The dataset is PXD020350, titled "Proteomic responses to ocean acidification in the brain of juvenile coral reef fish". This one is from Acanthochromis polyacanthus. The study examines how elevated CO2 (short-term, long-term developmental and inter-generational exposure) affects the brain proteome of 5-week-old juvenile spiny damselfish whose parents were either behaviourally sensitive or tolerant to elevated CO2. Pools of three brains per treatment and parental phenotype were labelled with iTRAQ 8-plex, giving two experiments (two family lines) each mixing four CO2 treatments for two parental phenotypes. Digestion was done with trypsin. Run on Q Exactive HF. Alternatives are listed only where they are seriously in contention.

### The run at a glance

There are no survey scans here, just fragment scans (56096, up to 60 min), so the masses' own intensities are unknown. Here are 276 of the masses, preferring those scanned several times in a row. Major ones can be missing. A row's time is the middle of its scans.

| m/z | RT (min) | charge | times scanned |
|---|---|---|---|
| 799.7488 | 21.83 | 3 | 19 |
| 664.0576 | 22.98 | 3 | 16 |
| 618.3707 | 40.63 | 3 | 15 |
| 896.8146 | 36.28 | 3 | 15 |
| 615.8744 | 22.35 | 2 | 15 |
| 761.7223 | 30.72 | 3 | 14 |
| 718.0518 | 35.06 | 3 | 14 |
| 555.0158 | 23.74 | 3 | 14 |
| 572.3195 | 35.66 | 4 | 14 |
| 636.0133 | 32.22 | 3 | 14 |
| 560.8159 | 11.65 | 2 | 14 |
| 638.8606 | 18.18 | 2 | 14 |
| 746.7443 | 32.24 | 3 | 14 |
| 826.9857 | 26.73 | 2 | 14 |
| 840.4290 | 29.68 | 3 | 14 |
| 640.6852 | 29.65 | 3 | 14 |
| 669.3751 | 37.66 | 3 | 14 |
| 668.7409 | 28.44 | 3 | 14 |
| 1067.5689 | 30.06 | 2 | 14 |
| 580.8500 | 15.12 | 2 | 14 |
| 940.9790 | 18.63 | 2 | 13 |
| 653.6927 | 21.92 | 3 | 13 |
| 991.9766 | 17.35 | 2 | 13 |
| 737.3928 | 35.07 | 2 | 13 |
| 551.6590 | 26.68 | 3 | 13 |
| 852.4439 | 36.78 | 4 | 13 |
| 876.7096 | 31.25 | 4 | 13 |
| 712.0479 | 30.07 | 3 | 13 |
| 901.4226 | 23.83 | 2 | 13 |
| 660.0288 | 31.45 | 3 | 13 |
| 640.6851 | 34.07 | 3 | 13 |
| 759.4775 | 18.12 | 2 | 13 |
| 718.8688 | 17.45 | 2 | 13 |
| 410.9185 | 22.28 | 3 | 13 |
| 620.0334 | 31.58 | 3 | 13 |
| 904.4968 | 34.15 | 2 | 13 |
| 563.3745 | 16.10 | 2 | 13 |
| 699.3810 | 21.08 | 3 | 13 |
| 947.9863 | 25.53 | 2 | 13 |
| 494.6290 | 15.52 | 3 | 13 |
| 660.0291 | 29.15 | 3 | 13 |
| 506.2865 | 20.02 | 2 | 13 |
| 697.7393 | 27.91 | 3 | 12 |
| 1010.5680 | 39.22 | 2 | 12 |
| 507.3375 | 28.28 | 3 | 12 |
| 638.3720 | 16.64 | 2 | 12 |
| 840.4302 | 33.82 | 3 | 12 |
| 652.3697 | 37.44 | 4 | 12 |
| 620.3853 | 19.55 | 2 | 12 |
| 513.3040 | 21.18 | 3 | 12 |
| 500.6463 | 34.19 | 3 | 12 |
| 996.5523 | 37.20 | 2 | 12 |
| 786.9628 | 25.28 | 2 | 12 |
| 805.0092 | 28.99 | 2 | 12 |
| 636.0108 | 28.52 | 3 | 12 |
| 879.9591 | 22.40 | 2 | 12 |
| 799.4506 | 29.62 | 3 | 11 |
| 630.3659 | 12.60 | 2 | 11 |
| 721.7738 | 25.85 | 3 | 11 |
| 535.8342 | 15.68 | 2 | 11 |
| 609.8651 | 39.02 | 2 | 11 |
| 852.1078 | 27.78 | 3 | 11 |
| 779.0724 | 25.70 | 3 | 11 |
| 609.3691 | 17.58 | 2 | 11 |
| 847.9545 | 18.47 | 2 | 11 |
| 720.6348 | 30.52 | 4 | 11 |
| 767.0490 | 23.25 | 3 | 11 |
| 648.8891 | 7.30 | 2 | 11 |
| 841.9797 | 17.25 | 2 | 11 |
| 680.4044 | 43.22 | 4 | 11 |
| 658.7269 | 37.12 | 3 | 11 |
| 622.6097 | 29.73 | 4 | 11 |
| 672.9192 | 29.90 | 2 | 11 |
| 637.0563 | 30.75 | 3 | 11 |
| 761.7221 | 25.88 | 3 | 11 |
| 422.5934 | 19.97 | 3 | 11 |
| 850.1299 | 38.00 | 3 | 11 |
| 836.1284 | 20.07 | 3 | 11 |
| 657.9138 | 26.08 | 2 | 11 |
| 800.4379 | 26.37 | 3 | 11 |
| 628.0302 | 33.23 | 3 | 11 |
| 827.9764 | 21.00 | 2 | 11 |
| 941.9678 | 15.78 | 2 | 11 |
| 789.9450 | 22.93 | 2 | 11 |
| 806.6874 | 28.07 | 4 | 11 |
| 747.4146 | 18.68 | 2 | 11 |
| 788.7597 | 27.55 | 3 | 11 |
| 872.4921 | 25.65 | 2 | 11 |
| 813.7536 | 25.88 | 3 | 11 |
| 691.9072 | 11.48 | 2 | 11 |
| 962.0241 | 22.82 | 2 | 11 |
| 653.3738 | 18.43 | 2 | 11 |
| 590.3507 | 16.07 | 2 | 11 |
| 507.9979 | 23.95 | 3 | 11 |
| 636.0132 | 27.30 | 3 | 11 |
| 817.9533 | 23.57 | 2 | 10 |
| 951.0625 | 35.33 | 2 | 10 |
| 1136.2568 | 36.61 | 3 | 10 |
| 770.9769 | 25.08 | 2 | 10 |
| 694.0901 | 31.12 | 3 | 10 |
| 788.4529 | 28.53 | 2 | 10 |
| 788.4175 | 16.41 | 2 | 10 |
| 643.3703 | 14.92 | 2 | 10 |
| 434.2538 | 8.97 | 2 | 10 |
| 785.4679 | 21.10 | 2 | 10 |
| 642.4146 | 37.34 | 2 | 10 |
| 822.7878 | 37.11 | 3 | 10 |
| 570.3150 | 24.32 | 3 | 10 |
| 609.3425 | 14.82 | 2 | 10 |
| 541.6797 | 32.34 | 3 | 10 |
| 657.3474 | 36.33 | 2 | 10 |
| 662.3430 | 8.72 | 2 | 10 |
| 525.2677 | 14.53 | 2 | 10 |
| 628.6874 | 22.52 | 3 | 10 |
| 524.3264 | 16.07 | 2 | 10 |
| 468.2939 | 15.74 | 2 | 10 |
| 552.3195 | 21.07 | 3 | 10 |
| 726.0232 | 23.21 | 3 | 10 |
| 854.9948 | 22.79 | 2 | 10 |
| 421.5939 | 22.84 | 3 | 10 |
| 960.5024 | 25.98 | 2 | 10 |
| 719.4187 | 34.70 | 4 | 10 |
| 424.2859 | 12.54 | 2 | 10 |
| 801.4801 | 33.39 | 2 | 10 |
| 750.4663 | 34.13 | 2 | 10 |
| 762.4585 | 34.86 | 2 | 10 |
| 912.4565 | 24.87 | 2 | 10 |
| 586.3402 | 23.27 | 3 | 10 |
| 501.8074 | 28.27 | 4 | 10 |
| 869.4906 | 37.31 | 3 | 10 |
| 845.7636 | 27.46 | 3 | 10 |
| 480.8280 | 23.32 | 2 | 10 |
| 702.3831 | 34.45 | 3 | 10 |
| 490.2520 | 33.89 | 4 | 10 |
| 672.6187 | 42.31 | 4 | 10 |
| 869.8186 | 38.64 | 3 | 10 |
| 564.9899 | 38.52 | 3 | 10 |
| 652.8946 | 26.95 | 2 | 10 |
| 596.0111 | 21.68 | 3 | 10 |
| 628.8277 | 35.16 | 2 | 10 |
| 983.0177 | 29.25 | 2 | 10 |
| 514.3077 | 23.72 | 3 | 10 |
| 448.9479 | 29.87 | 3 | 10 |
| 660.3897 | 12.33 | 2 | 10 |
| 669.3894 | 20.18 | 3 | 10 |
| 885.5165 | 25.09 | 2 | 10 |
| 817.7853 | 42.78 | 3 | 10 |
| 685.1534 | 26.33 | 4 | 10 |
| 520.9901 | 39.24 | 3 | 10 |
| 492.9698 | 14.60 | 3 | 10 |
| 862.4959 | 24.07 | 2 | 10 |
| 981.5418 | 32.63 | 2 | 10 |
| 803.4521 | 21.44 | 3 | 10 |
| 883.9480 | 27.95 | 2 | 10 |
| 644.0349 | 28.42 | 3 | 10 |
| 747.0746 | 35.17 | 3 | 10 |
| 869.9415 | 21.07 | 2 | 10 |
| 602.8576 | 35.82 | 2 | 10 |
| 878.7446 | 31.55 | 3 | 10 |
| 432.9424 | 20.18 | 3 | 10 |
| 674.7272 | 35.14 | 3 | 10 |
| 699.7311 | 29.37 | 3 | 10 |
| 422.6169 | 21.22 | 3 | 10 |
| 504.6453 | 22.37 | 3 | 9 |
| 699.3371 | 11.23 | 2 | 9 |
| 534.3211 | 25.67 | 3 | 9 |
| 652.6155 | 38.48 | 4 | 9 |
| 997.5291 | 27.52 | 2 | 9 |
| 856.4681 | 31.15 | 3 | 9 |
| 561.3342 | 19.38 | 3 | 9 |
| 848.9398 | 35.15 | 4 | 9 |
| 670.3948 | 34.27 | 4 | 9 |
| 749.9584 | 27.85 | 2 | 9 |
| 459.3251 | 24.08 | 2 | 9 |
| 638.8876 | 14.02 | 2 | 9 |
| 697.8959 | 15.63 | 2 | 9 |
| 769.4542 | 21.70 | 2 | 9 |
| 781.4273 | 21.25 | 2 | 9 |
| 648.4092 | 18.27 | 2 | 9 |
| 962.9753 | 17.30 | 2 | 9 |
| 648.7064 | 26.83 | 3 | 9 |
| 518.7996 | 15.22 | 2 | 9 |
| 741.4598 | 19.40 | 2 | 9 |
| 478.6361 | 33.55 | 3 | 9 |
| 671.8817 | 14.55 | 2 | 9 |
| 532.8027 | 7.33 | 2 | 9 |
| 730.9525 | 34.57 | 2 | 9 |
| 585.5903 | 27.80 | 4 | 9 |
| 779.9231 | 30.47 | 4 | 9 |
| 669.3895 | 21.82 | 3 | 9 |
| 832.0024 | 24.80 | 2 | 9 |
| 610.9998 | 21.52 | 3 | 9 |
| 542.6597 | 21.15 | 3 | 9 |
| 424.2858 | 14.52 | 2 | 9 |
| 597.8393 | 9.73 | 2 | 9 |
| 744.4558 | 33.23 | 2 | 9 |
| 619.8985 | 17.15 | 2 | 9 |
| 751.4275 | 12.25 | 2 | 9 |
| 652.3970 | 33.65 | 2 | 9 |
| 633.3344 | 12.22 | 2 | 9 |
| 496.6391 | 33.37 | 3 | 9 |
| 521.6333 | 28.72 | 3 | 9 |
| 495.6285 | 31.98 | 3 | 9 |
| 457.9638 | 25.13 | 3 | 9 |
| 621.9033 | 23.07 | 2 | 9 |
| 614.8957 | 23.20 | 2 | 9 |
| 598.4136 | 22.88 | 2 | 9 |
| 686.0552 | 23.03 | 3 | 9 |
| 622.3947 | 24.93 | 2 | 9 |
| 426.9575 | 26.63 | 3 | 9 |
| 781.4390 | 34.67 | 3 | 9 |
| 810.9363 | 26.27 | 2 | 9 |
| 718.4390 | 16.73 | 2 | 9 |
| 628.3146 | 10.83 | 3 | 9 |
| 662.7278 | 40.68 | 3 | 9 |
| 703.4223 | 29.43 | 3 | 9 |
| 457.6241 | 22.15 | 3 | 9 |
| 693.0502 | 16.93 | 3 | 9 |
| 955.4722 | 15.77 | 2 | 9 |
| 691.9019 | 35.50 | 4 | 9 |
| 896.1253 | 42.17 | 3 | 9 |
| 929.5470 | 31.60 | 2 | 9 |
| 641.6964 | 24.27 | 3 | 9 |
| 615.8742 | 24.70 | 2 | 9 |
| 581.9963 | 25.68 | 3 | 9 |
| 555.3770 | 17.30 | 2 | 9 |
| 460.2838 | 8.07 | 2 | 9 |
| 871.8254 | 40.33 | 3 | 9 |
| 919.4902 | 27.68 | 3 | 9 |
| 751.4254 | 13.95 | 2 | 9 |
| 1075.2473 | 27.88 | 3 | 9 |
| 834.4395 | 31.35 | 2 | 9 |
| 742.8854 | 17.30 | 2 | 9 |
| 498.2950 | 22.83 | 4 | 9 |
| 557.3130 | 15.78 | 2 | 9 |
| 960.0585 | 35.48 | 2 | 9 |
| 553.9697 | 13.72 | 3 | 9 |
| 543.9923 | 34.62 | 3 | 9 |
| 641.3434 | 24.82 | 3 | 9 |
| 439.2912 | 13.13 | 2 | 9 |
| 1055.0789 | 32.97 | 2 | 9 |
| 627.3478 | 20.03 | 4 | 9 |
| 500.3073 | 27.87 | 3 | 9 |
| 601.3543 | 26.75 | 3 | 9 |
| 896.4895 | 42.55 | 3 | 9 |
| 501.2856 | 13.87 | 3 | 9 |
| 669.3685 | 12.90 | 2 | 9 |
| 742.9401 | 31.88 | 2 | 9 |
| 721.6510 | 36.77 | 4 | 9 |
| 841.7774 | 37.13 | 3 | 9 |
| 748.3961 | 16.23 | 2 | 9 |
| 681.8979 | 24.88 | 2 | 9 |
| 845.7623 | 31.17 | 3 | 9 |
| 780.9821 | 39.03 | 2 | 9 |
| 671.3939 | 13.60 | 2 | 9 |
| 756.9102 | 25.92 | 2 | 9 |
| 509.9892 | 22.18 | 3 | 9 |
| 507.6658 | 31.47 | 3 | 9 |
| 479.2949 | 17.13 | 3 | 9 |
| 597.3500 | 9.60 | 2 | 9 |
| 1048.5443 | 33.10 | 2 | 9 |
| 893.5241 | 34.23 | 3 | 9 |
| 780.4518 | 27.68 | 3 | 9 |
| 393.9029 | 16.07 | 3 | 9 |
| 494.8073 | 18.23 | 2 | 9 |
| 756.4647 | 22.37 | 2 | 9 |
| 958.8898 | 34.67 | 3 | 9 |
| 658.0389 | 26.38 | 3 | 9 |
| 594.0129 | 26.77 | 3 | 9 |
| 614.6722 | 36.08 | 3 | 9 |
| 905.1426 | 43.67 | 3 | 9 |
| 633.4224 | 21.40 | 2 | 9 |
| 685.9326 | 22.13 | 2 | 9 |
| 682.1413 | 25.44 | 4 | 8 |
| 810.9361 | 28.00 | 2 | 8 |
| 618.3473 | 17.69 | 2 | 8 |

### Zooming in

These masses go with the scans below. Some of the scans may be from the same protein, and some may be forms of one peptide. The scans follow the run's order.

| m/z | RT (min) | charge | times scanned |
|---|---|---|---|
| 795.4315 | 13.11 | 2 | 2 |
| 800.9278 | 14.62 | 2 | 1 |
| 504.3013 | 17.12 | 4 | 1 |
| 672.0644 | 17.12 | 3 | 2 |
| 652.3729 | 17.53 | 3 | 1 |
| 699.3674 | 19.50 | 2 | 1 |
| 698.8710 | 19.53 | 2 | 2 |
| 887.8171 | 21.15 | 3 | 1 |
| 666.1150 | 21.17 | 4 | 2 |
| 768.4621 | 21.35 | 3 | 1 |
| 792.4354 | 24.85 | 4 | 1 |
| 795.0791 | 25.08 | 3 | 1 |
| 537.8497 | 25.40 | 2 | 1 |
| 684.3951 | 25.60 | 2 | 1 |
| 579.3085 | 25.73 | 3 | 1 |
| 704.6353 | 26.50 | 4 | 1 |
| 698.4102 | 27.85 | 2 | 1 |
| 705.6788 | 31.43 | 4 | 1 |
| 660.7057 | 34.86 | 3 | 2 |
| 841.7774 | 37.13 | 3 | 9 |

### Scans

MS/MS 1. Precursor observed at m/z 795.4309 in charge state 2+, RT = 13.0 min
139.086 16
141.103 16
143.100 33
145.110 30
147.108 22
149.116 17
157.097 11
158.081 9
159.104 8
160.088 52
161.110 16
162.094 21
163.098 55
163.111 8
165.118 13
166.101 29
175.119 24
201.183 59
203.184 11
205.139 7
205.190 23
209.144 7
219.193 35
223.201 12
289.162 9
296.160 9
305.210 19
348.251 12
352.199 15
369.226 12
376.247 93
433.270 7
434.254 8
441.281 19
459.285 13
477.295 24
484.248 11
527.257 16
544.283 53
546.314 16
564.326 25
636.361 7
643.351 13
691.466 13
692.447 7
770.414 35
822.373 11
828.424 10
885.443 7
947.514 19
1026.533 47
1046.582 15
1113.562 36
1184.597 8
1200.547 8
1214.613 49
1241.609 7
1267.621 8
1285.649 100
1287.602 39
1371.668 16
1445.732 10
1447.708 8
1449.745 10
Possible identities: {"[+304.2054]-ATSPTGQVPGTGGR": 0.99}
From: Myosin VAa (A0A3Q1FN28)
Ion assignments:
175.119  y(1)
289.162  y(3)
305.210  tag ion
348.251  a(1)
376.247  b(1)
459.285  b(2)-18
477.295  b(2)
527.257  y(6)-17
544.283  y(6)
546.314  b(3)-18
564.326  b(3)
643.351  y(7)
828.424  y(9)
947.514  b(7)
1026.533  y(11)
1046.582  b(8)
1113.562  y(12)
1214.613  y(13)

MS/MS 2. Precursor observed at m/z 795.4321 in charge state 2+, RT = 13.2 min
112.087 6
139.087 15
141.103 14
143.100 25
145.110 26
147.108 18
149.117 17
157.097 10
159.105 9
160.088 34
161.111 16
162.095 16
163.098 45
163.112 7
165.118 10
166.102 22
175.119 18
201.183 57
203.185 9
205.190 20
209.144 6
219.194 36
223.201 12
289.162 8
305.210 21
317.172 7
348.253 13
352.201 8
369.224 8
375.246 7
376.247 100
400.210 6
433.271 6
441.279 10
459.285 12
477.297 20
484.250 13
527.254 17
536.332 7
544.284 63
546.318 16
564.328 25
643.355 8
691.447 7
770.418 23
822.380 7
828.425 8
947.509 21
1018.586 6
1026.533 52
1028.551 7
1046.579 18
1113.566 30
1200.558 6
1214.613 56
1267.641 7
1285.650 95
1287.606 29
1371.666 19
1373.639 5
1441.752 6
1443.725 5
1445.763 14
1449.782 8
Same precursor as scan 1 and at about the same time. Recurring here: that scan's y(1), y(3), y(6), y(7), y(9), y(11), y(12) and y(13).
Possible identities: {"[+304.2054]-ATSPTGQVPGTGGR": 0.99}
From: Myosin VAa (A0A3Q1FN28)
Ion assignments:
112.087  immonium R-17
175.119  y(1)
289.162  y(3)
305.210  tag ion
348.253  a(1)
376.247  b(1)
459.285  b(2)-18
477.297  b(2)
527.254  y(6)-17
536.332  a(3)
544.284  y(6)
546.318  b(3)-18
564.328  b(3)
643.355  y(7)
828.425  y(9)
947.509  b(7)
1018.586  a(8)
1026.533  y(11)
1046.579  b(8)
1113.566  y(12)
1214.613  y(13)

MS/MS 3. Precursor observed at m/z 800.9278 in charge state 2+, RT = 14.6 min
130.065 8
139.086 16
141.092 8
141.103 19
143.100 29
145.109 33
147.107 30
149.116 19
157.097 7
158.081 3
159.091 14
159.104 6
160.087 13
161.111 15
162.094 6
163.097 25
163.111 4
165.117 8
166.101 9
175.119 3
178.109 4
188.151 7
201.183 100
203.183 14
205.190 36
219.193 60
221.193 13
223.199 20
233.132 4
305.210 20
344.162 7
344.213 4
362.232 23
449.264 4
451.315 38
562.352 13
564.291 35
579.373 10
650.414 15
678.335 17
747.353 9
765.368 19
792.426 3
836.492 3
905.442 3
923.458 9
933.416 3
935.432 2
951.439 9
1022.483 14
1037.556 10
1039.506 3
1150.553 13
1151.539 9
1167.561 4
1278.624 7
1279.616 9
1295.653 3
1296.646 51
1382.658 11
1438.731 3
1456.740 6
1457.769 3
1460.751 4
Possible identities: {"[+304.2054]-GSDNSWAQK[+304.2054]": 0.99}
From: Myosin VAa (A0A3Q1FN28)
Ion assignments:
159.091  immonium W
305.210  tag ion
362.232  b(1)
449.264  b(2)
451.315  y(1)
562.352  y(2)-17
564.291  b(3)
579.373  y(2)
650.414  y(3)
678.335  b(4)
747.353  b(5)-18
765.368  b(5)
792.426  p-17(2+)
836.492  y(4)
951.439  b(6)
1022.483  b(7)
1037.556  y(6)
1150.553  b(8)

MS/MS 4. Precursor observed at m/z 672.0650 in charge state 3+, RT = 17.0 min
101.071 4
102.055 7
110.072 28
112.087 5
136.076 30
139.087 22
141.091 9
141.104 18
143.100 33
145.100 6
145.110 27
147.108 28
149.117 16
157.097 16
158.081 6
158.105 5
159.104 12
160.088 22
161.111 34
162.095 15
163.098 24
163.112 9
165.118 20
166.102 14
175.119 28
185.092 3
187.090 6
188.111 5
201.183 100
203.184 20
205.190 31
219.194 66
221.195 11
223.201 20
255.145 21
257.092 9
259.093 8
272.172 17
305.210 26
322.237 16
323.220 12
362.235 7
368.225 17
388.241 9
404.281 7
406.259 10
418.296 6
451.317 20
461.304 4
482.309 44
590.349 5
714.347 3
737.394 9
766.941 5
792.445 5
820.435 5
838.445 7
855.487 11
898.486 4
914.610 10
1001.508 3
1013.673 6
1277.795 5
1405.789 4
Possible identities: {"[+304.2054]-TTTETYVK[+304.2054]PLPR": 0.99}
From: Myosin VAa (A0A3Q1FN28)
Ion assignments:
102.055  immonium E
112.087  immonium R-17
136.076  immonium Y
175.119  y(1)
255.145  y(2)-17
272.172  y(2)
305.210  tag ion
368.225  y(3)-17
406.259  b(1)
482.309  y(4)
590.349  b(3)-18
737.394  b(4)
766.941  b(8)(2+)
820.435  b(5)-18
838.445  b(5)
914.610  y(5)
1001.508  b(6)
1013.673  y(6)
1277.795  y(8)

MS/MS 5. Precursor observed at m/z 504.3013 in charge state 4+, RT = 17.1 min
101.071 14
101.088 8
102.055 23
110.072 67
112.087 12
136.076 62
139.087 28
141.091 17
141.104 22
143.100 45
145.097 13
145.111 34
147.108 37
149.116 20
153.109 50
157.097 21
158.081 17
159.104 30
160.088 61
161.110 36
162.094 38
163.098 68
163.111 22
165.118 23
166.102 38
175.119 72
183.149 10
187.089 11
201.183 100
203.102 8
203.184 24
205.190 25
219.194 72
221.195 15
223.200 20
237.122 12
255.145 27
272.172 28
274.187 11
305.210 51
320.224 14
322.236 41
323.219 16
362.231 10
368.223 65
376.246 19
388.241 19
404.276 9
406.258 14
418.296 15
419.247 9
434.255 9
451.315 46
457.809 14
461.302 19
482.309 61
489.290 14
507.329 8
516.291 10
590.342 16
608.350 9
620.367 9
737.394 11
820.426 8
The same neutral mass as scan 4, at another charge and at about the same time. The peaks in common include scan 4's b(1), b(4), y(1), y(2) and y(4).
Possible identities: {"[+304.2054]-TTTETYVK[+304.2054]PLPR": 0.99}
From: Myosin VAa (A0A3Q1FN28)
Ion assignments:
102.055  immonium E
112.087  immonium R-17
136.076  immonium Y
175.119  y(1)
255.145  y(2)-17
272.172  y(2)
305.210  tag ion
368.223  y(3)-17
406.258  b(1)
457.809  y(5)(2+)
482.309  y(4)
489.290  b(2)-18
590.342  b(3)-18
608.350  b(3)
737.394  b(4)
820.426  b(5)-18

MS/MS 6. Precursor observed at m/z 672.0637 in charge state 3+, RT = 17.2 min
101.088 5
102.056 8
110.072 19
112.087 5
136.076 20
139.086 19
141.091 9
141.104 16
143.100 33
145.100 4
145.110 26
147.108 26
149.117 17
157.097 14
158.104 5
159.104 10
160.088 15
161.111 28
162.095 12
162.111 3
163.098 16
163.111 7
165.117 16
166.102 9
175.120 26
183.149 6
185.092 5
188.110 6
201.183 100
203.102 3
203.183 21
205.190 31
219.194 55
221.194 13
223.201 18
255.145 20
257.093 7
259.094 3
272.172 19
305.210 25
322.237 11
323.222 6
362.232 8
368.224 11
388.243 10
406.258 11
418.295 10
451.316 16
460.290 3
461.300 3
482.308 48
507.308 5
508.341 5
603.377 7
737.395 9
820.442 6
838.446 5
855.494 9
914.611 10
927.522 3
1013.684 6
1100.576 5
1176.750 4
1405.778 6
Same precursor as scan 4 and at about the same time. The peaks in common include scan 4's b(1), b(4), b(5), y(1), y(2), y(4), y(5) and y(6).
Possible identities: {"[+304.2054]-TTTETYVK[+304.2054]PLPR": 0.99}
From: Myosin VAa (A0A3Q1FN28)
Ion assignments:
102.056  immonium E
112.087  immonium R-17
136.076  immonium Y
175.120  y(1)
255.145  y(2)-17
272.172  y(2)
305.210  tag ion
368.224  y(3)-17
406.258  b(1)
482.308  y(4)
507.308  b(2)
737.395  b(4)
820.442  b(5)-18
838.446  b(5)
914.611  y(5)
1013.684  y(6)
1100.576  b(7)
1176.750  y(7)

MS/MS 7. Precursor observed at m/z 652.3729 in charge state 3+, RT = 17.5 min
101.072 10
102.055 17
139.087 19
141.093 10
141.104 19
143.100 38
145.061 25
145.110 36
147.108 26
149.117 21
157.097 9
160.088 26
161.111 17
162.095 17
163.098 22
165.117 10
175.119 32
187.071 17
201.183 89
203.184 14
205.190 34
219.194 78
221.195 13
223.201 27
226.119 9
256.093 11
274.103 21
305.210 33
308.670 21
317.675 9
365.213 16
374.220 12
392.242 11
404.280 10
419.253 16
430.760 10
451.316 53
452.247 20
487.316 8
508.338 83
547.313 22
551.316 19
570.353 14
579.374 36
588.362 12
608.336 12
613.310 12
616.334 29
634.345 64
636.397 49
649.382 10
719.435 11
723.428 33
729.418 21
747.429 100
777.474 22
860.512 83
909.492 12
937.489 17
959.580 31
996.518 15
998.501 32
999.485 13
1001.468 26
Possible identities: {"[+304.2054]-NQSIIVSGESGAGK[+304.2054]": 0.99}
From: Myosin VAa (A0A3Q1FN28)
Ion assignments:
101.072  immonium Q
102.055  immonium E
256.093  int(SGE-18)
274.103  int(SGE)
305.210  tag ion
419.253  b(1)
451.316  y(1)
508.338  y(2)
547.313  b(2)
579.374  y(3)
616.334  b(3)-18
634.345  b(3)
636.397  y(4)
719.435  a(4)
723.428  y(5)
729.418  b(4)-18
747.429  b(4)
860.512  b(5)
909.492  y(7)
959.580  b(6)
996.518  y(8)

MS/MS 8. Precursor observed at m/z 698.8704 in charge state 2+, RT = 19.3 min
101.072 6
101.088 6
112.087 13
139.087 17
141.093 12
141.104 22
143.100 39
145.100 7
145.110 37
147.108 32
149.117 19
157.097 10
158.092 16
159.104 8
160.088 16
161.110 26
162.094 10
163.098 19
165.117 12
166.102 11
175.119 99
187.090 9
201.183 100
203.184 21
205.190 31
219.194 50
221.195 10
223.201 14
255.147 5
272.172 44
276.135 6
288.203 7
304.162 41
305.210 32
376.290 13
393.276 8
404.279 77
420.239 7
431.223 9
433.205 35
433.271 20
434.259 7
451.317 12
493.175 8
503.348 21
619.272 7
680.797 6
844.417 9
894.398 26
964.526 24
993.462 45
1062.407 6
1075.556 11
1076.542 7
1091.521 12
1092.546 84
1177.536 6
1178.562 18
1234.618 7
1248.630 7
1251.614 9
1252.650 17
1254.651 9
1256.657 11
Possible identities: {"[+304.2054]-VVFQADEER": 0.99}
From: Myosin VAa (A0A3Q1FN28)
Ion assignments:
101.072  immonium Q
112.087  immonium R-17
158.092  y(1)-17
175.119  y(1)
304.162  y(2)
376.290  a(1)
404.279  b(1)
433.205  y(3)
503.348  b(2)
619.272  y(5)
894.398  y(7)
964.526  b(6)
993.462  y(8)
1075.556  b(7)-18
1076.542  b(7)-17

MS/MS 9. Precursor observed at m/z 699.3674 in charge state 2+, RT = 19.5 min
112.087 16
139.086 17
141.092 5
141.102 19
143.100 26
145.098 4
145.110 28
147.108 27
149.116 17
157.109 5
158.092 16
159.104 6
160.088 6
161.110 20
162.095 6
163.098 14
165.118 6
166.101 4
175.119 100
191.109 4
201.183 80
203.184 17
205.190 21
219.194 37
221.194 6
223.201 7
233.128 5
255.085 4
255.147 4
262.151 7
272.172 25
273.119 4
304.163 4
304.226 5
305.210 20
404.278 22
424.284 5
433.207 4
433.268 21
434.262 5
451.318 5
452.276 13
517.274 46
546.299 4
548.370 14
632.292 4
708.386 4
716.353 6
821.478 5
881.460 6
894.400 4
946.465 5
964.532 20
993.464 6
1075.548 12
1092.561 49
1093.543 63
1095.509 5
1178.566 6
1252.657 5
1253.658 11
Possible identities: {"[+304.2054]-VVFQADEER isolated at M+1": 0.75, "[+304.2054]-FNTVDAGVDR": 0.05}
More than one sequence is compatible with the scan.
From: Myosin VAa (A0A3Q1FN28), if the peptide is right
Ion assignments (top candidate):
112.087  immonium R-17
157.109  y(1)-18
158.092  y(1)-17
175.119  y(1)
304.163  y(2)
305.210  tag ion
404.278  b(1)
433.207  y(3)
894.400  y(7)
964.532  b(6)
993.464  y(8)

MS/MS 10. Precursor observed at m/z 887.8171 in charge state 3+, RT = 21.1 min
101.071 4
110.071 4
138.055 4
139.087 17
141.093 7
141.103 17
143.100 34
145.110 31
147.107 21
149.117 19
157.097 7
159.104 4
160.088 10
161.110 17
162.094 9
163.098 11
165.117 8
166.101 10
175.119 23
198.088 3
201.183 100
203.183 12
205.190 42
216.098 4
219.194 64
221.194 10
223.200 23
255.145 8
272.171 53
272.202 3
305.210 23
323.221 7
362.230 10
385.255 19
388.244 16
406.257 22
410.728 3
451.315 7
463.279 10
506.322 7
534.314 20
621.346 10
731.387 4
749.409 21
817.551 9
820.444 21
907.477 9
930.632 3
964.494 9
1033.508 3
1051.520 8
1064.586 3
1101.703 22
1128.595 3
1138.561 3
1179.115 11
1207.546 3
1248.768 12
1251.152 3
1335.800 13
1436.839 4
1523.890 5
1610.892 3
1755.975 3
Possible identities: {"[+304.2054]-TGASQASGSSSTSFGNLK[+304.2054]LPR": 0.99}
From: [tau protein] kinase (A0A3Q1ENT3)
Ion assignments:
101.071  immonium Q
175.119  y(1)
198.088  int(GAS-18)
216.098  int(GAS)
255.145  y(2)-17
272.171  y(2)
305.210  tag ion
385.255  y(3)
406.257  b(1)
463.279  b(2)
506.322  a(3)
534.314  b(3)
621.346  b(4)
731.387  b(5)-18
749.409  b(5)
817.551  y(4)
820.444  b(6)
907.477  b(7)
930.632  y(5)
964.494  b(8)
1033.508  b(9)-18
1051.520  b(9)
1101.703  y(7)
1128.595  y(20)(2+)
1138.561  b(10)
1248.768  y(8)
1335.800  y(9)
1436.839  y(10)
1523.890  y(11)
1610.892  y(12)

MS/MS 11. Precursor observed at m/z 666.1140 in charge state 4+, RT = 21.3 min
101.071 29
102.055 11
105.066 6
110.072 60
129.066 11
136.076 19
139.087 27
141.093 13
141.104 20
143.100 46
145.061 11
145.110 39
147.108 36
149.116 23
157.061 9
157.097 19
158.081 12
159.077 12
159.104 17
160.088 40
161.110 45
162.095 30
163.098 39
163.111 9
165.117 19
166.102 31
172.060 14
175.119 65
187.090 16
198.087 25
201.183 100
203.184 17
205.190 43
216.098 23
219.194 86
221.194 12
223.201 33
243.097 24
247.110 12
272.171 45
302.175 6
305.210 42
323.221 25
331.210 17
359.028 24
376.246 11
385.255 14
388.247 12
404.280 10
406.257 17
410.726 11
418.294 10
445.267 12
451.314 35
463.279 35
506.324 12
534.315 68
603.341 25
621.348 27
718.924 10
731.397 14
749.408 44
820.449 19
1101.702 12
The same neutral mass as scan 10, at another charge and at about the same time. Recurring here: that scan's b(3), b(4), b(5), b(6), y(1), y(2), y(3) and y(7).
Possible identities: {"[+304.2054]-TGASQASGSSSTSFGNLK[+304.2054]LPR": 0.99}
From: [tau protein] kinase (A0A3Q1ENT3)
Ion assignments:
101.071  immonium Q
175.119  y(1)
198.087  int(GAS-18)
216.098  int(GAS)
272.171  y(2)
305.210  tag ion
385.255  y(3)
406.257  b(1)
445.267  b(2)-18
463.279  b(2)
506.324  a(3)
534.315  b(3)
603.341  b(4)-18
621.348  b(4)
718.924  y(10)(2+)
731.397  b(5)-18
749.408  b(5)
820.449  b(6)
1101.702  y(7)

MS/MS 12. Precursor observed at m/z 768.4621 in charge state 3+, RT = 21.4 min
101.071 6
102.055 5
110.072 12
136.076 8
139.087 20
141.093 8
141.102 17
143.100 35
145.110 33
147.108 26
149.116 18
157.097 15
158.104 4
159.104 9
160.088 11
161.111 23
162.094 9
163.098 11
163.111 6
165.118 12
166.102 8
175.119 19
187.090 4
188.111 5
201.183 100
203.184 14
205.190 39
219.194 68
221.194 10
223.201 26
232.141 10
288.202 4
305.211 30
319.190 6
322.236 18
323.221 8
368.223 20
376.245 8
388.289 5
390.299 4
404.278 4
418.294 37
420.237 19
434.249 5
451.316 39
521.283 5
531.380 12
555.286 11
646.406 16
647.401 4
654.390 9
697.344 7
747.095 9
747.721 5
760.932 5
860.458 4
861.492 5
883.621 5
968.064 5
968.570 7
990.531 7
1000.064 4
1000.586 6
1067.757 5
Possible identities: {"[+304.2054]-LIDSQEM[+15.9949]VAIK[+304.2054]K[+304.2054]": 0.90}
From: [tau protein] kinase (A0A3Q1ENT3)
Ion assignments:
101.071  immonium Q
102.055  immonium E
305.211  tag ion
390.299  a(1)
418.294  b(1)
451.316  y(1)
531.380  b(2)
646.406  b(3)
861.492  b(5)
883.621  y(2)
990.531  b(6)

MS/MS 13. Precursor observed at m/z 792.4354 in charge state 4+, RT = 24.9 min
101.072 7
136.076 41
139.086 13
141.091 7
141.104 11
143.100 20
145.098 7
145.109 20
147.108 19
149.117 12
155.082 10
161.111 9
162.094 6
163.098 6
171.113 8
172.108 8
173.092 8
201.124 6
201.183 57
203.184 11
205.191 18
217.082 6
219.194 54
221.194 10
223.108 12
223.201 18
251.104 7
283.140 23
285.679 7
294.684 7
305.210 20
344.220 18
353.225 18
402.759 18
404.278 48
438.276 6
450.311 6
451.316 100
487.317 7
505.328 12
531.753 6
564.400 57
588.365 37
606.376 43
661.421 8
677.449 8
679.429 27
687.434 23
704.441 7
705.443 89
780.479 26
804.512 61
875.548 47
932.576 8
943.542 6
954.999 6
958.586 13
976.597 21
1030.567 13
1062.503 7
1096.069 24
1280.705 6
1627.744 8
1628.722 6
Possible identities: {"[+304.2054]-VTTVVATPGQGPDRPQEVSYTDIK[+304.2054]": 0.99}
From: [tau protein] kinase (A0A3Q1ENT3)
Ion assignments:
101.072  immonium Q
136.076  immonium Y
145.098  int(AT-28)
155.082  int(PG)
171.113  int(VA)
173.092  int(AT)
201.124  int(TV)
217.082  int(TD)
223.108  int(SY-28)
251.104  int(SY)
283.140  int(PGQ)
305.210  tag ion
404.278  b(1)
451.316  y(1)
487.317  b(2)-18
505.328  b(2)
564.400  y(2)
588.365  b(3)-18
606.376  b(3)
661.421  y(3)-18
677.449  a(4)
679.429  y(3)
687.434  b(4)-18
705.443  b(4)
780.479  y(4)
804.512  b(5)
875.548  b(6)
943.542  y(5)
954.999  y(14)(2+)
958.586  b(7)-18
976.597  b(7)
1030.567  y(6)
1096.069  y(17)(2+)

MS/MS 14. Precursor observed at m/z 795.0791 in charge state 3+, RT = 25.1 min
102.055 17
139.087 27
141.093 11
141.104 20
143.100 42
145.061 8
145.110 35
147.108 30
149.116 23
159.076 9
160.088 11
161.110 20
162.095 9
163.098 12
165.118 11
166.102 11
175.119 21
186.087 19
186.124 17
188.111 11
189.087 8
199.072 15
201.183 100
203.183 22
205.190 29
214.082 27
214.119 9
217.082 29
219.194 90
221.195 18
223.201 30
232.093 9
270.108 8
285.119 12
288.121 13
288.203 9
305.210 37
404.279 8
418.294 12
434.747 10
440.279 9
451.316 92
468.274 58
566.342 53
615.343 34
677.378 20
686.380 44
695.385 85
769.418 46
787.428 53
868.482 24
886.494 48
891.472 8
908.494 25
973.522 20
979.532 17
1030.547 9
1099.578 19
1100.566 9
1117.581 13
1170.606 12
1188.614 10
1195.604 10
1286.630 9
Possible identities: {"[+304.2054]-YFATVSGSASEANVEDK[+304.2054]": 0.99}
From: Myosin VAa (A0A3Q1FN28)
Ion assignments:
102.055  immonium E
145.061  int(SG)
159.076  int(SA)
186.087  int(AN)
186.124  int(NV-28)
189.087  int(SE-28)
199.072  int(SE-18)
214.082  int(SGS-18)
214.119  int(NV)
217.082  int(SE)
232.093  int(SGS)
305.210  tag ion
440.279  a(1)
451.316  y(1)
468.274  b(1)
566.342  y(2)
615.343  b(2)
677.378  y(3)-18
686.380  b(3)
695.385  y(3)
769.418  b(4)-18
787.428  b(4)
868.482  b(5)-18
886.494  b(5)
891.472  y(5)-17
908.494  y(5)
973.522  b(6)
979.532  y(6)
1030.547  b(7)
1117.581  b(8)
1170.606  b(9)-18
1188.614  b(9)
1195.604  y(8)

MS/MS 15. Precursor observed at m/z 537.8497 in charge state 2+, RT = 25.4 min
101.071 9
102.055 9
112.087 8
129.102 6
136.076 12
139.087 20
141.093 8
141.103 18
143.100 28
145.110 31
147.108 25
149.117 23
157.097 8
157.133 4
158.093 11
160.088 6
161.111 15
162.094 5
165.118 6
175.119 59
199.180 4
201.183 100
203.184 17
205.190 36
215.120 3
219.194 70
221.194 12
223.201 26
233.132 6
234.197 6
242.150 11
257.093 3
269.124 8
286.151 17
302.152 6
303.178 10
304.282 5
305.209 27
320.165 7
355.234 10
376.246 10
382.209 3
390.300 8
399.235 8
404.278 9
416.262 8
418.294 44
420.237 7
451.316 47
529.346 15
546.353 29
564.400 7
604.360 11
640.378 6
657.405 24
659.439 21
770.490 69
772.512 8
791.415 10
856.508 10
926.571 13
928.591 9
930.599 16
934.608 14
Possible identities: {"[+304.2054]-AAVIIQR": 0.60}
From: a variant or close relative of Myosin VAa (A0A3Q1FN28), if the peptide is right
Ion assignments:
101.071  immonium Q
112.087  immonium R-17
158.093  y(1)-17
175.119  y(1)
286.151  y(2)-17
303.178  y(2)
376.246  b(1)
399.235  y(3)-17
416.262  y(3)
529.346  y(4)
546.353  b(3)
659.439  b(4)

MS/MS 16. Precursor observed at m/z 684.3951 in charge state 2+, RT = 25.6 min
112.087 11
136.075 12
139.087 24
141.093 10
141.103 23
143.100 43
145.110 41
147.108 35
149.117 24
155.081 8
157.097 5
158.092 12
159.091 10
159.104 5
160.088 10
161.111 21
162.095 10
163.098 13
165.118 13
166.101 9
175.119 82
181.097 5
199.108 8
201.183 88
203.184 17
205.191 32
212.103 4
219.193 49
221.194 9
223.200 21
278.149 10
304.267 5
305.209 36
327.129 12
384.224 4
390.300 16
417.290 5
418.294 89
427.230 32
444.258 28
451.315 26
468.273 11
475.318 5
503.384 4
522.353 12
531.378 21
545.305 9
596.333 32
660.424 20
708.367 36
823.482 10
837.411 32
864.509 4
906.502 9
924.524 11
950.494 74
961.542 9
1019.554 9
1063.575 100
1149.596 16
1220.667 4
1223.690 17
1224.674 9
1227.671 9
Possible identities: {"[+304.2054]-LLEYTPTAR": 0.99}
From: a variant or close relative of [tau protein] kinase (A0A3Q1ENT3)
Ion assignments:
112.087  immonium R-17
136.075  immonium Y
158.092  y(1)-17
175.119  y(1)
390.300  a(1)
418.294  b(1)
427.230  y(4)-17
444.258  y(4)
503.384  a(2)
531.378  b(2)
545.305  y(5)
660.424  b(3)
708.367  y(6)
823.482  b(4)
837.411  y(7)
924.524  b(5)
950.494  y(8)

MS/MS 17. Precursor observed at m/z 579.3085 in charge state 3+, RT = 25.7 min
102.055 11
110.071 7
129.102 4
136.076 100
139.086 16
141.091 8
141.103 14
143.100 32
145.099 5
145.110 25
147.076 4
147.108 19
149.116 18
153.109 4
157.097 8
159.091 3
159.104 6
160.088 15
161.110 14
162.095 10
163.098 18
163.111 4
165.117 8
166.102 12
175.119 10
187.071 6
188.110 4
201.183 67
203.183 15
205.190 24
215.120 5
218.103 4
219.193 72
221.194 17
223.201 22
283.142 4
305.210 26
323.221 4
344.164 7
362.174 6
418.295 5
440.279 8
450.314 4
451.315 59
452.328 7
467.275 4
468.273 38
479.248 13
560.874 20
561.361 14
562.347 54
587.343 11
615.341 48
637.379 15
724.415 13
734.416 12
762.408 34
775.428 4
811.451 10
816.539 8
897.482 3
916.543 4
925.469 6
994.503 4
Possible identities: {"[+304.2054]-YFFYSSGEK[+304.2054]": 0.99}
From: [tau protein] kinase (A0A3Q1ENT3)
Ion assignments:
102.055  immonium E
136.076  immonium Y
187.071  int(GE)
305.210  tag ion
440.279  a(1)
451.315  y(1)
468.273  b(1)
562.347  y(2)-18
587.343  a(2)
615.341  b(2)
637.379  y(3)
724.415  y(4)
734.416  a(3)
762.408  b(3)
897.482  a(4)
925.469  b(4)

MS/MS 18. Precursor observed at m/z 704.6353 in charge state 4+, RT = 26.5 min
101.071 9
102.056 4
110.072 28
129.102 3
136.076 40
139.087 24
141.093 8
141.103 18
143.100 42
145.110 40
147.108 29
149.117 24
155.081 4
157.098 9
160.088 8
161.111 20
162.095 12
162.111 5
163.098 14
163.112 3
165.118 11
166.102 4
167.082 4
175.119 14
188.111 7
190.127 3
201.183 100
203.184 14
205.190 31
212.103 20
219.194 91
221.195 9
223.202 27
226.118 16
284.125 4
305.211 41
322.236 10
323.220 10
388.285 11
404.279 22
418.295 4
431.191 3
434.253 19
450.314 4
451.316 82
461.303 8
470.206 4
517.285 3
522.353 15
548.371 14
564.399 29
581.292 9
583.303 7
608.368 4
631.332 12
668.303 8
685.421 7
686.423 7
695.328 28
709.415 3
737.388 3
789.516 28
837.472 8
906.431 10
Possible identities: {"[+304.2054]-EM[+15.9949]NPNYTEFK[+304.2054]FPQIK[+304.2054] isolated at M+1": 0.95}
From: [tau protein] kinase (A0A3Q1ENT3)
Ion assignments:
101.071  immonium Q
102.056  immonium E
136.076  immonium Y
305.211  tag ion
434.253  b(1)
451.316  y(1)
564.399  y(2)
581.292  b(2)
631.332  b(3)-64
695.328  b(3)
709.415  int(EFK[+304.2054])
789.516  y(4)
906.431  b(5)

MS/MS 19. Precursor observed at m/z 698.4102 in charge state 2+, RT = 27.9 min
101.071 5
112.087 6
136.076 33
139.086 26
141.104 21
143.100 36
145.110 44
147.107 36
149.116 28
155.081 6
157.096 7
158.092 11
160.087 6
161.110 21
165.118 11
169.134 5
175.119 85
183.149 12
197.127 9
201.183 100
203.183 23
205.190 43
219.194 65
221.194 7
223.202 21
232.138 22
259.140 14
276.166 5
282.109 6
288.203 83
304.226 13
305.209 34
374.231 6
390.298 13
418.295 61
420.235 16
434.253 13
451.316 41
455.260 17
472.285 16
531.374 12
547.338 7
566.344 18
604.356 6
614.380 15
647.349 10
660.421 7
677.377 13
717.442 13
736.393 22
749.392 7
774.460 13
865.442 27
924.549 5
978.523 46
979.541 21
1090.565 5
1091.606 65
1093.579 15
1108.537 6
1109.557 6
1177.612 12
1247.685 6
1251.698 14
Possible identities: {"[+304.2054]-LLEYTPVTR": 0.99}
From: [tau protein] kinase (A0A3Q1ENT3)
Ion assignments:
112.087  immonium R-17
136.076  immonium Y
158.092  y(1)-17
175.119  y(1)
259.140  y(2)-17
276.166  y(2)
305.209  tag ion
390.298  a(1)
418.295  b(1)
455.260  y(4)-17
472.285  y(4)
531.374  b(2)
660.421  b(3)
736.393  y(6)
865.442  y(7)
978.523  y(8)

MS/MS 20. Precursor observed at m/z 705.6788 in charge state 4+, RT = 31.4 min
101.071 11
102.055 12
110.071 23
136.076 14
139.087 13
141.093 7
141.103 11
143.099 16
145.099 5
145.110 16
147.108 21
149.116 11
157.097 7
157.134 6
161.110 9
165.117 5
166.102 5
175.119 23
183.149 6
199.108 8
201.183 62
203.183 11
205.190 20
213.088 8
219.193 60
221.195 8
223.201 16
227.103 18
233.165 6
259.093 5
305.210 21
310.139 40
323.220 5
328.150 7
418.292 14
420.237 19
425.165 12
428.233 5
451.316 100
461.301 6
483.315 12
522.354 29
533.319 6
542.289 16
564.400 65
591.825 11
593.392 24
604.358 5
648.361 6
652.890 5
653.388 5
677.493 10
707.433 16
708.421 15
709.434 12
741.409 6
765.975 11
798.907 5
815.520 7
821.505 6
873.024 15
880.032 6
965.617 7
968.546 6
Possible identities: {"[+304.2054]-DIK[+304.2054]PQNLLVDPETAILK[+304.2054]": 0.98}
From: [tau protein] kinase (A0A3Q1ENT3)
Ion assignments:
101.071  immonium Q
102.055  immonium E
305.210  tag ion
310.139  int(PET-18)
328.150  int(PET)
420.237  b(1)
451.316  y(1)
483.315  b(3)(2+)
533.319  b(2)
564.400  y(2)
652.890  b(6)(2+)
653.388  b(6)(2+) M+1
677.493  y(3)
709.434  b(7)(2+)
765.975  b(8)(2+)
815.520  b(9)(2+)
873.024  b(10)(2+)
965.617  b(3)

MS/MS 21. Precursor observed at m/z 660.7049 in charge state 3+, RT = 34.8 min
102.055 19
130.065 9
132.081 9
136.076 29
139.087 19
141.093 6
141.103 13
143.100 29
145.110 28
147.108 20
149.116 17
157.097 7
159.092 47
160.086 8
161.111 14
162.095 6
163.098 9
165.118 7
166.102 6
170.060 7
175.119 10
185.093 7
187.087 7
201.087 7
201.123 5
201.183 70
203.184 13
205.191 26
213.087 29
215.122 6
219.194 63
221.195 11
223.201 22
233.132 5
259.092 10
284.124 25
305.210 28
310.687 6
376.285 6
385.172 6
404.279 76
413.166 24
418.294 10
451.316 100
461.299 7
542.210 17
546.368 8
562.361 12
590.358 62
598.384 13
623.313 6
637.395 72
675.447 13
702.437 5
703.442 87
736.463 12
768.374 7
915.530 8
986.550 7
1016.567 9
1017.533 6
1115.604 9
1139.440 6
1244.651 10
Possible identities: {"[+304.2054]-VWIPDAEEVWK[+304.2054]": 0.80, "[+304.2054]-VWLPDAEEVWK[+304.2054]": 0.15}
The sequence fits with Ile and with Leu.
From: Myosin VAa (A0A3Q1FN28)
Ion assignments (top candidate):
102.055  immonium E
159.092  immonium W
185.093  int(PD-28)
201.087  int(AE)
213.087  int(PD)
259.092  int(EE)
284.124  int(PDA)
305.210  tag ion
310.687  y(2)-17(2+)
376.285  a(1)
404.279  b(1)
413.166  int(PDAE)
451.316  y(1)
542.210  int(PDAEE)
562.361  a(2)
590.358  b(2)
637.395  y(2)
675.447  a(3)
703.442  b(3)
736.463  y(3)
915.530  b(5)
986.550  b(6)
1115.604  b(7)
1244.651  b(8)

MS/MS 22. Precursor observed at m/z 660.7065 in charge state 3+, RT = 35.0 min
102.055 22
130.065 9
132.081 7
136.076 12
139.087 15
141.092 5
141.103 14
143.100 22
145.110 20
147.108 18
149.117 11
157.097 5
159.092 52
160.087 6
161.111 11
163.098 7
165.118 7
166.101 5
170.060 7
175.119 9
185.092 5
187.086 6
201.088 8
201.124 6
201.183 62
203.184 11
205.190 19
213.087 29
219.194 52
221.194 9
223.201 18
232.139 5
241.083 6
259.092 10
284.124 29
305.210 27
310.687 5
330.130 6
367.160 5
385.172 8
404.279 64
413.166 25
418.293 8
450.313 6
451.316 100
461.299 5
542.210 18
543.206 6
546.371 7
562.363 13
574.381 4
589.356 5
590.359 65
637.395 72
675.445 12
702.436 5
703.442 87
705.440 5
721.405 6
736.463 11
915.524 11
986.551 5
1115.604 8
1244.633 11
Possible identities: {"[+304.2054]-VWIPDAEEVWK[+304.2054]": 0.80, "[+304.2054]-VWLPDAEEVWK[+304.2054]": 0.15}
The sequence fits with Ile and with Leu.
From: Myosin VAa (A0A3Q1FN28)
Ion assignments (top candidate):
102.055  immonium E
159.092  immonium W
185.092  int(PD-28)
201.088  int(AE)
213.087  int(PD)
241.083  int(EE-18)
259.092  int(EE)
284.124  int(PDA)
305.210  tag ion
310.687  y(2)-17(2+)
330.130  int(AEE)
404.279  b(1)
413.166  int(PDAE)
451.316  y(1)
542.210  int(PDAEE)
562.363  a(2)
590.359  b(2)
637.395  y(2)
675.445  a(3)
703.442  b(3)
736.463  y(3)
915.524  b(5)
986.551  b(6)
1115.604  b(7)
1244.633  b(8)

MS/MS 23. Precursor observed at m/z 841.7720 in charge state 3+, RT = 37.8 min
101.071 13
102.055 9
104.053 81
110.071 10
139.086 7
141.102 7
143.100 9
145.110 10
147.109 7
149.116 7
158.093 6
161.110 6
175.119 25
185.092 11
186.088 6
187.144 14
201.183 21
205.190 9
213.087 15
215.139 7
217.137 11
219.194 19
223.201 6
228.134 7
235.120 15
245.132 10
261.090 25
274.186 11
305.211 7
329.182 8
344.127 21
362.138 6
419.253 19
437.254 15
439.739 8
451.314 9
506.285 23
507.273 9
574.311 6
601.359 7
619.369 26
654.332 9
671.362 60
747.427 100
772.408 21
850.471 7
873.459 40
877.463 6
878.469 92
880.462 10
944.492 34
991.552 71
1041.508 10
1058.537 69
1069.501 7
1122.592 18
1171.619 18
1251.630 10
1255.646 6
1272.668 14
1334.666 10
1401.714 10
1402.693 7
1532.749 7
Possible identities: {"[+304.2054]-NSLQMLMETLNATTPHYVR": 0.99}
From: Myosin VAa (A0A3Q1FN28)
Ion assignments:
101.071  immonium Q
102.055  immonium E
104.053  immonium M
110.071  immonium H
158.093  y(1)-17
175.119  y(1)
186.088  int(NA)
187.144  int(TL-28)
215.139  int(TL)
217.137  int(ML-28)
228.134  int(LN)
235.120  int(PH)
245.132  int(ML)
261.090  int(ME)
274.186  y(2)
305.211  tag ion
329.182  int(SLQ)
344.127  int(MET-18)
362.138  int(MET)
419.253  b(1)
437.254  y(3)
506.285  b(2)
574.311  y(4)
601.359  b(3)-18
619.369  b(3)
654.332  y(5)-17
671.362  y(5)
747.427  b(4)
772.408  y(6)
850.471  a(5)
873.459  y(7)
878.469  b(5)
944.492  y(8)
991.552  b(6)
1041.508  y(9)-17
1058.537  y(9)
1122.592  b(7)
1171.619  y(10)
1251.630  b(8)
1255.646  y(11)-17
1272.668  y(11)
1334.666  b(9)-18
1401.714  y(12)
1532.749  y(13)

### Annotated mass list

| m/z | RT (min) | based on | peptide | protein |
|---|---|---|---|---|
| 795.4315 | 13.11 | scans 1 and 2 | [+304.2054]-ATSPTGQVPGTGGR | Myosin VAa (A0A3Q1FN28) |
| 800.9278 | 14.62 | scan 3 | [+304.2054]-GSDNSWAQK[+304.2054] | Myosin VAa (A0A3Q1FN28) |
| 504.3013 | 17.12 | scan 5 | [+304.2054]-TTTETYVK[+304.2054]PLPR | Myosin VAa (A0A3Q1FN28) |
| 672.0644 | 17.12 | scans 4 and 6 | [+304.2054]-TTTETYVK[+304.2054]PLPR | Myosin VAa (A0A3Q1FN28) |
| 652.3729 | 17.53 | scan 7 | [+304.2054]-NQSIIVSGESGAGK[+304.2054] | Myosin VAa (A0A3Q1FN28) |
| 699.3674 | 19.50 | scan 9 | [+304.2054]-VVFQADEER isolated at M+1 (uncertain) | Myosin VAa (A0A3Q1FN28), if the peptide is right |
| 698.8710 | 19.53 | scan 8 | [+304.2054]-VVFQADEER | Myosin VAa (A0A3Q1FN28) |
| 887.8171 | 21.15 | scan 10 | [+304.2054]-TGASQASGSSSTSFGNLK[+304.2054]LPR | [tau protein] kinase (A0A3Q1ENT3) |
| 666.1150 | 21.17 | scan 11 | [+304.2054]-TGASQASGSSSTSFGNLK[+304.2054]LPR | [tau protein] kinase (A0A3Q1ENT3) |
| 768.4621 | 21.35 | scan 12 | [+304.2054]-LIDSQEM[+15.9949]VAIK[+304.2054]K[+304.2054] | [tau protein] kinase (A0A3Q1ENT3) |
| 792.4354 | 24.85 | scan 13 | [+304.2054]-VTTVVATPGQGPDRPQEVSYTDIK[+304.2054] | [tau protein] kinase (A0A3Q1ENT3) |
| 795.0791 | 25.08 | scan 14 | [+304.2054]-YFATVSGSASEANVEDK[+304.2054] | Myosin VAa (A0A3Q1FN28) |
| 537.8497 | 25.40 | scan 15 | [+304.2054]-AAVIIQR (uncertain) | a variant or close relative of Myosin VAa (A0A3Q1FN28), if the peptide is right |
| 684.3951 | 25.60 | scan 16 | [+304.2054]-LLEYTPTAR | a variant or close relative of [tau protein] kinase (A0A3Q1ENT3) |
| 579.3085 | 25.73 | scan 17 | [+304.2054]-YFFYSSGEK[+304.2054] | [tau protein] kinase (A0A3Q1ENT3) |
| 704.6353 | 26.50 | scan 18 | [+304.2054]-EM[+15.9949]NPNYTEFK[+304.2054]FPQIK[+304.2054] isolated at M+1 | [tau protein] kinase (A0A3Q1ENT3) |
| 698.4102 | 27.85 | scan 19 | [+304.2054]-LLEYTPVTR | [tau protein] kinase (A0A3Q1ENT3) |
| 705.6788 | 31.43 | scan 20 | [+304.2054]-DIK[+304.2054]PQNLLVDPETAILK[+304.2054] | [tau protein] kinase (A0A3Q1ENT3) |
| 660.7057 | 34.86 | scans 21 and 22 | [+304.2054]-VWIPDAEEVWK[+304.2054] (I or L uncertain) | Myosin VAa (A0A3Q1FN28) |
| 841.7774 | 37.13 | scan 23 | [+304.2054]-NSLQMLMETLNATTPHYVR | Myosin VAa (A0A3Q1FN28) |

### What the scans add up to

- Scans 1, 2, 3, 4, 5, 6, 7, 8, 14, 21, 22 and 23: 8 peptides of Myosin VAa (A0A3Q1FN28). These scans cover residues 13-23, 156-169, 179-195, 249-257, 382-393, 518-526, 598-611 and 639-657 of its 1821 residues. Scans 9 and 15 may belong here too.
- Scans 10, 11, 12, 13, 16, 17, 18, 19 and 20: 8 peptides of [tau protein] kinase (A0A3Q1ENT3) or of its close relatives.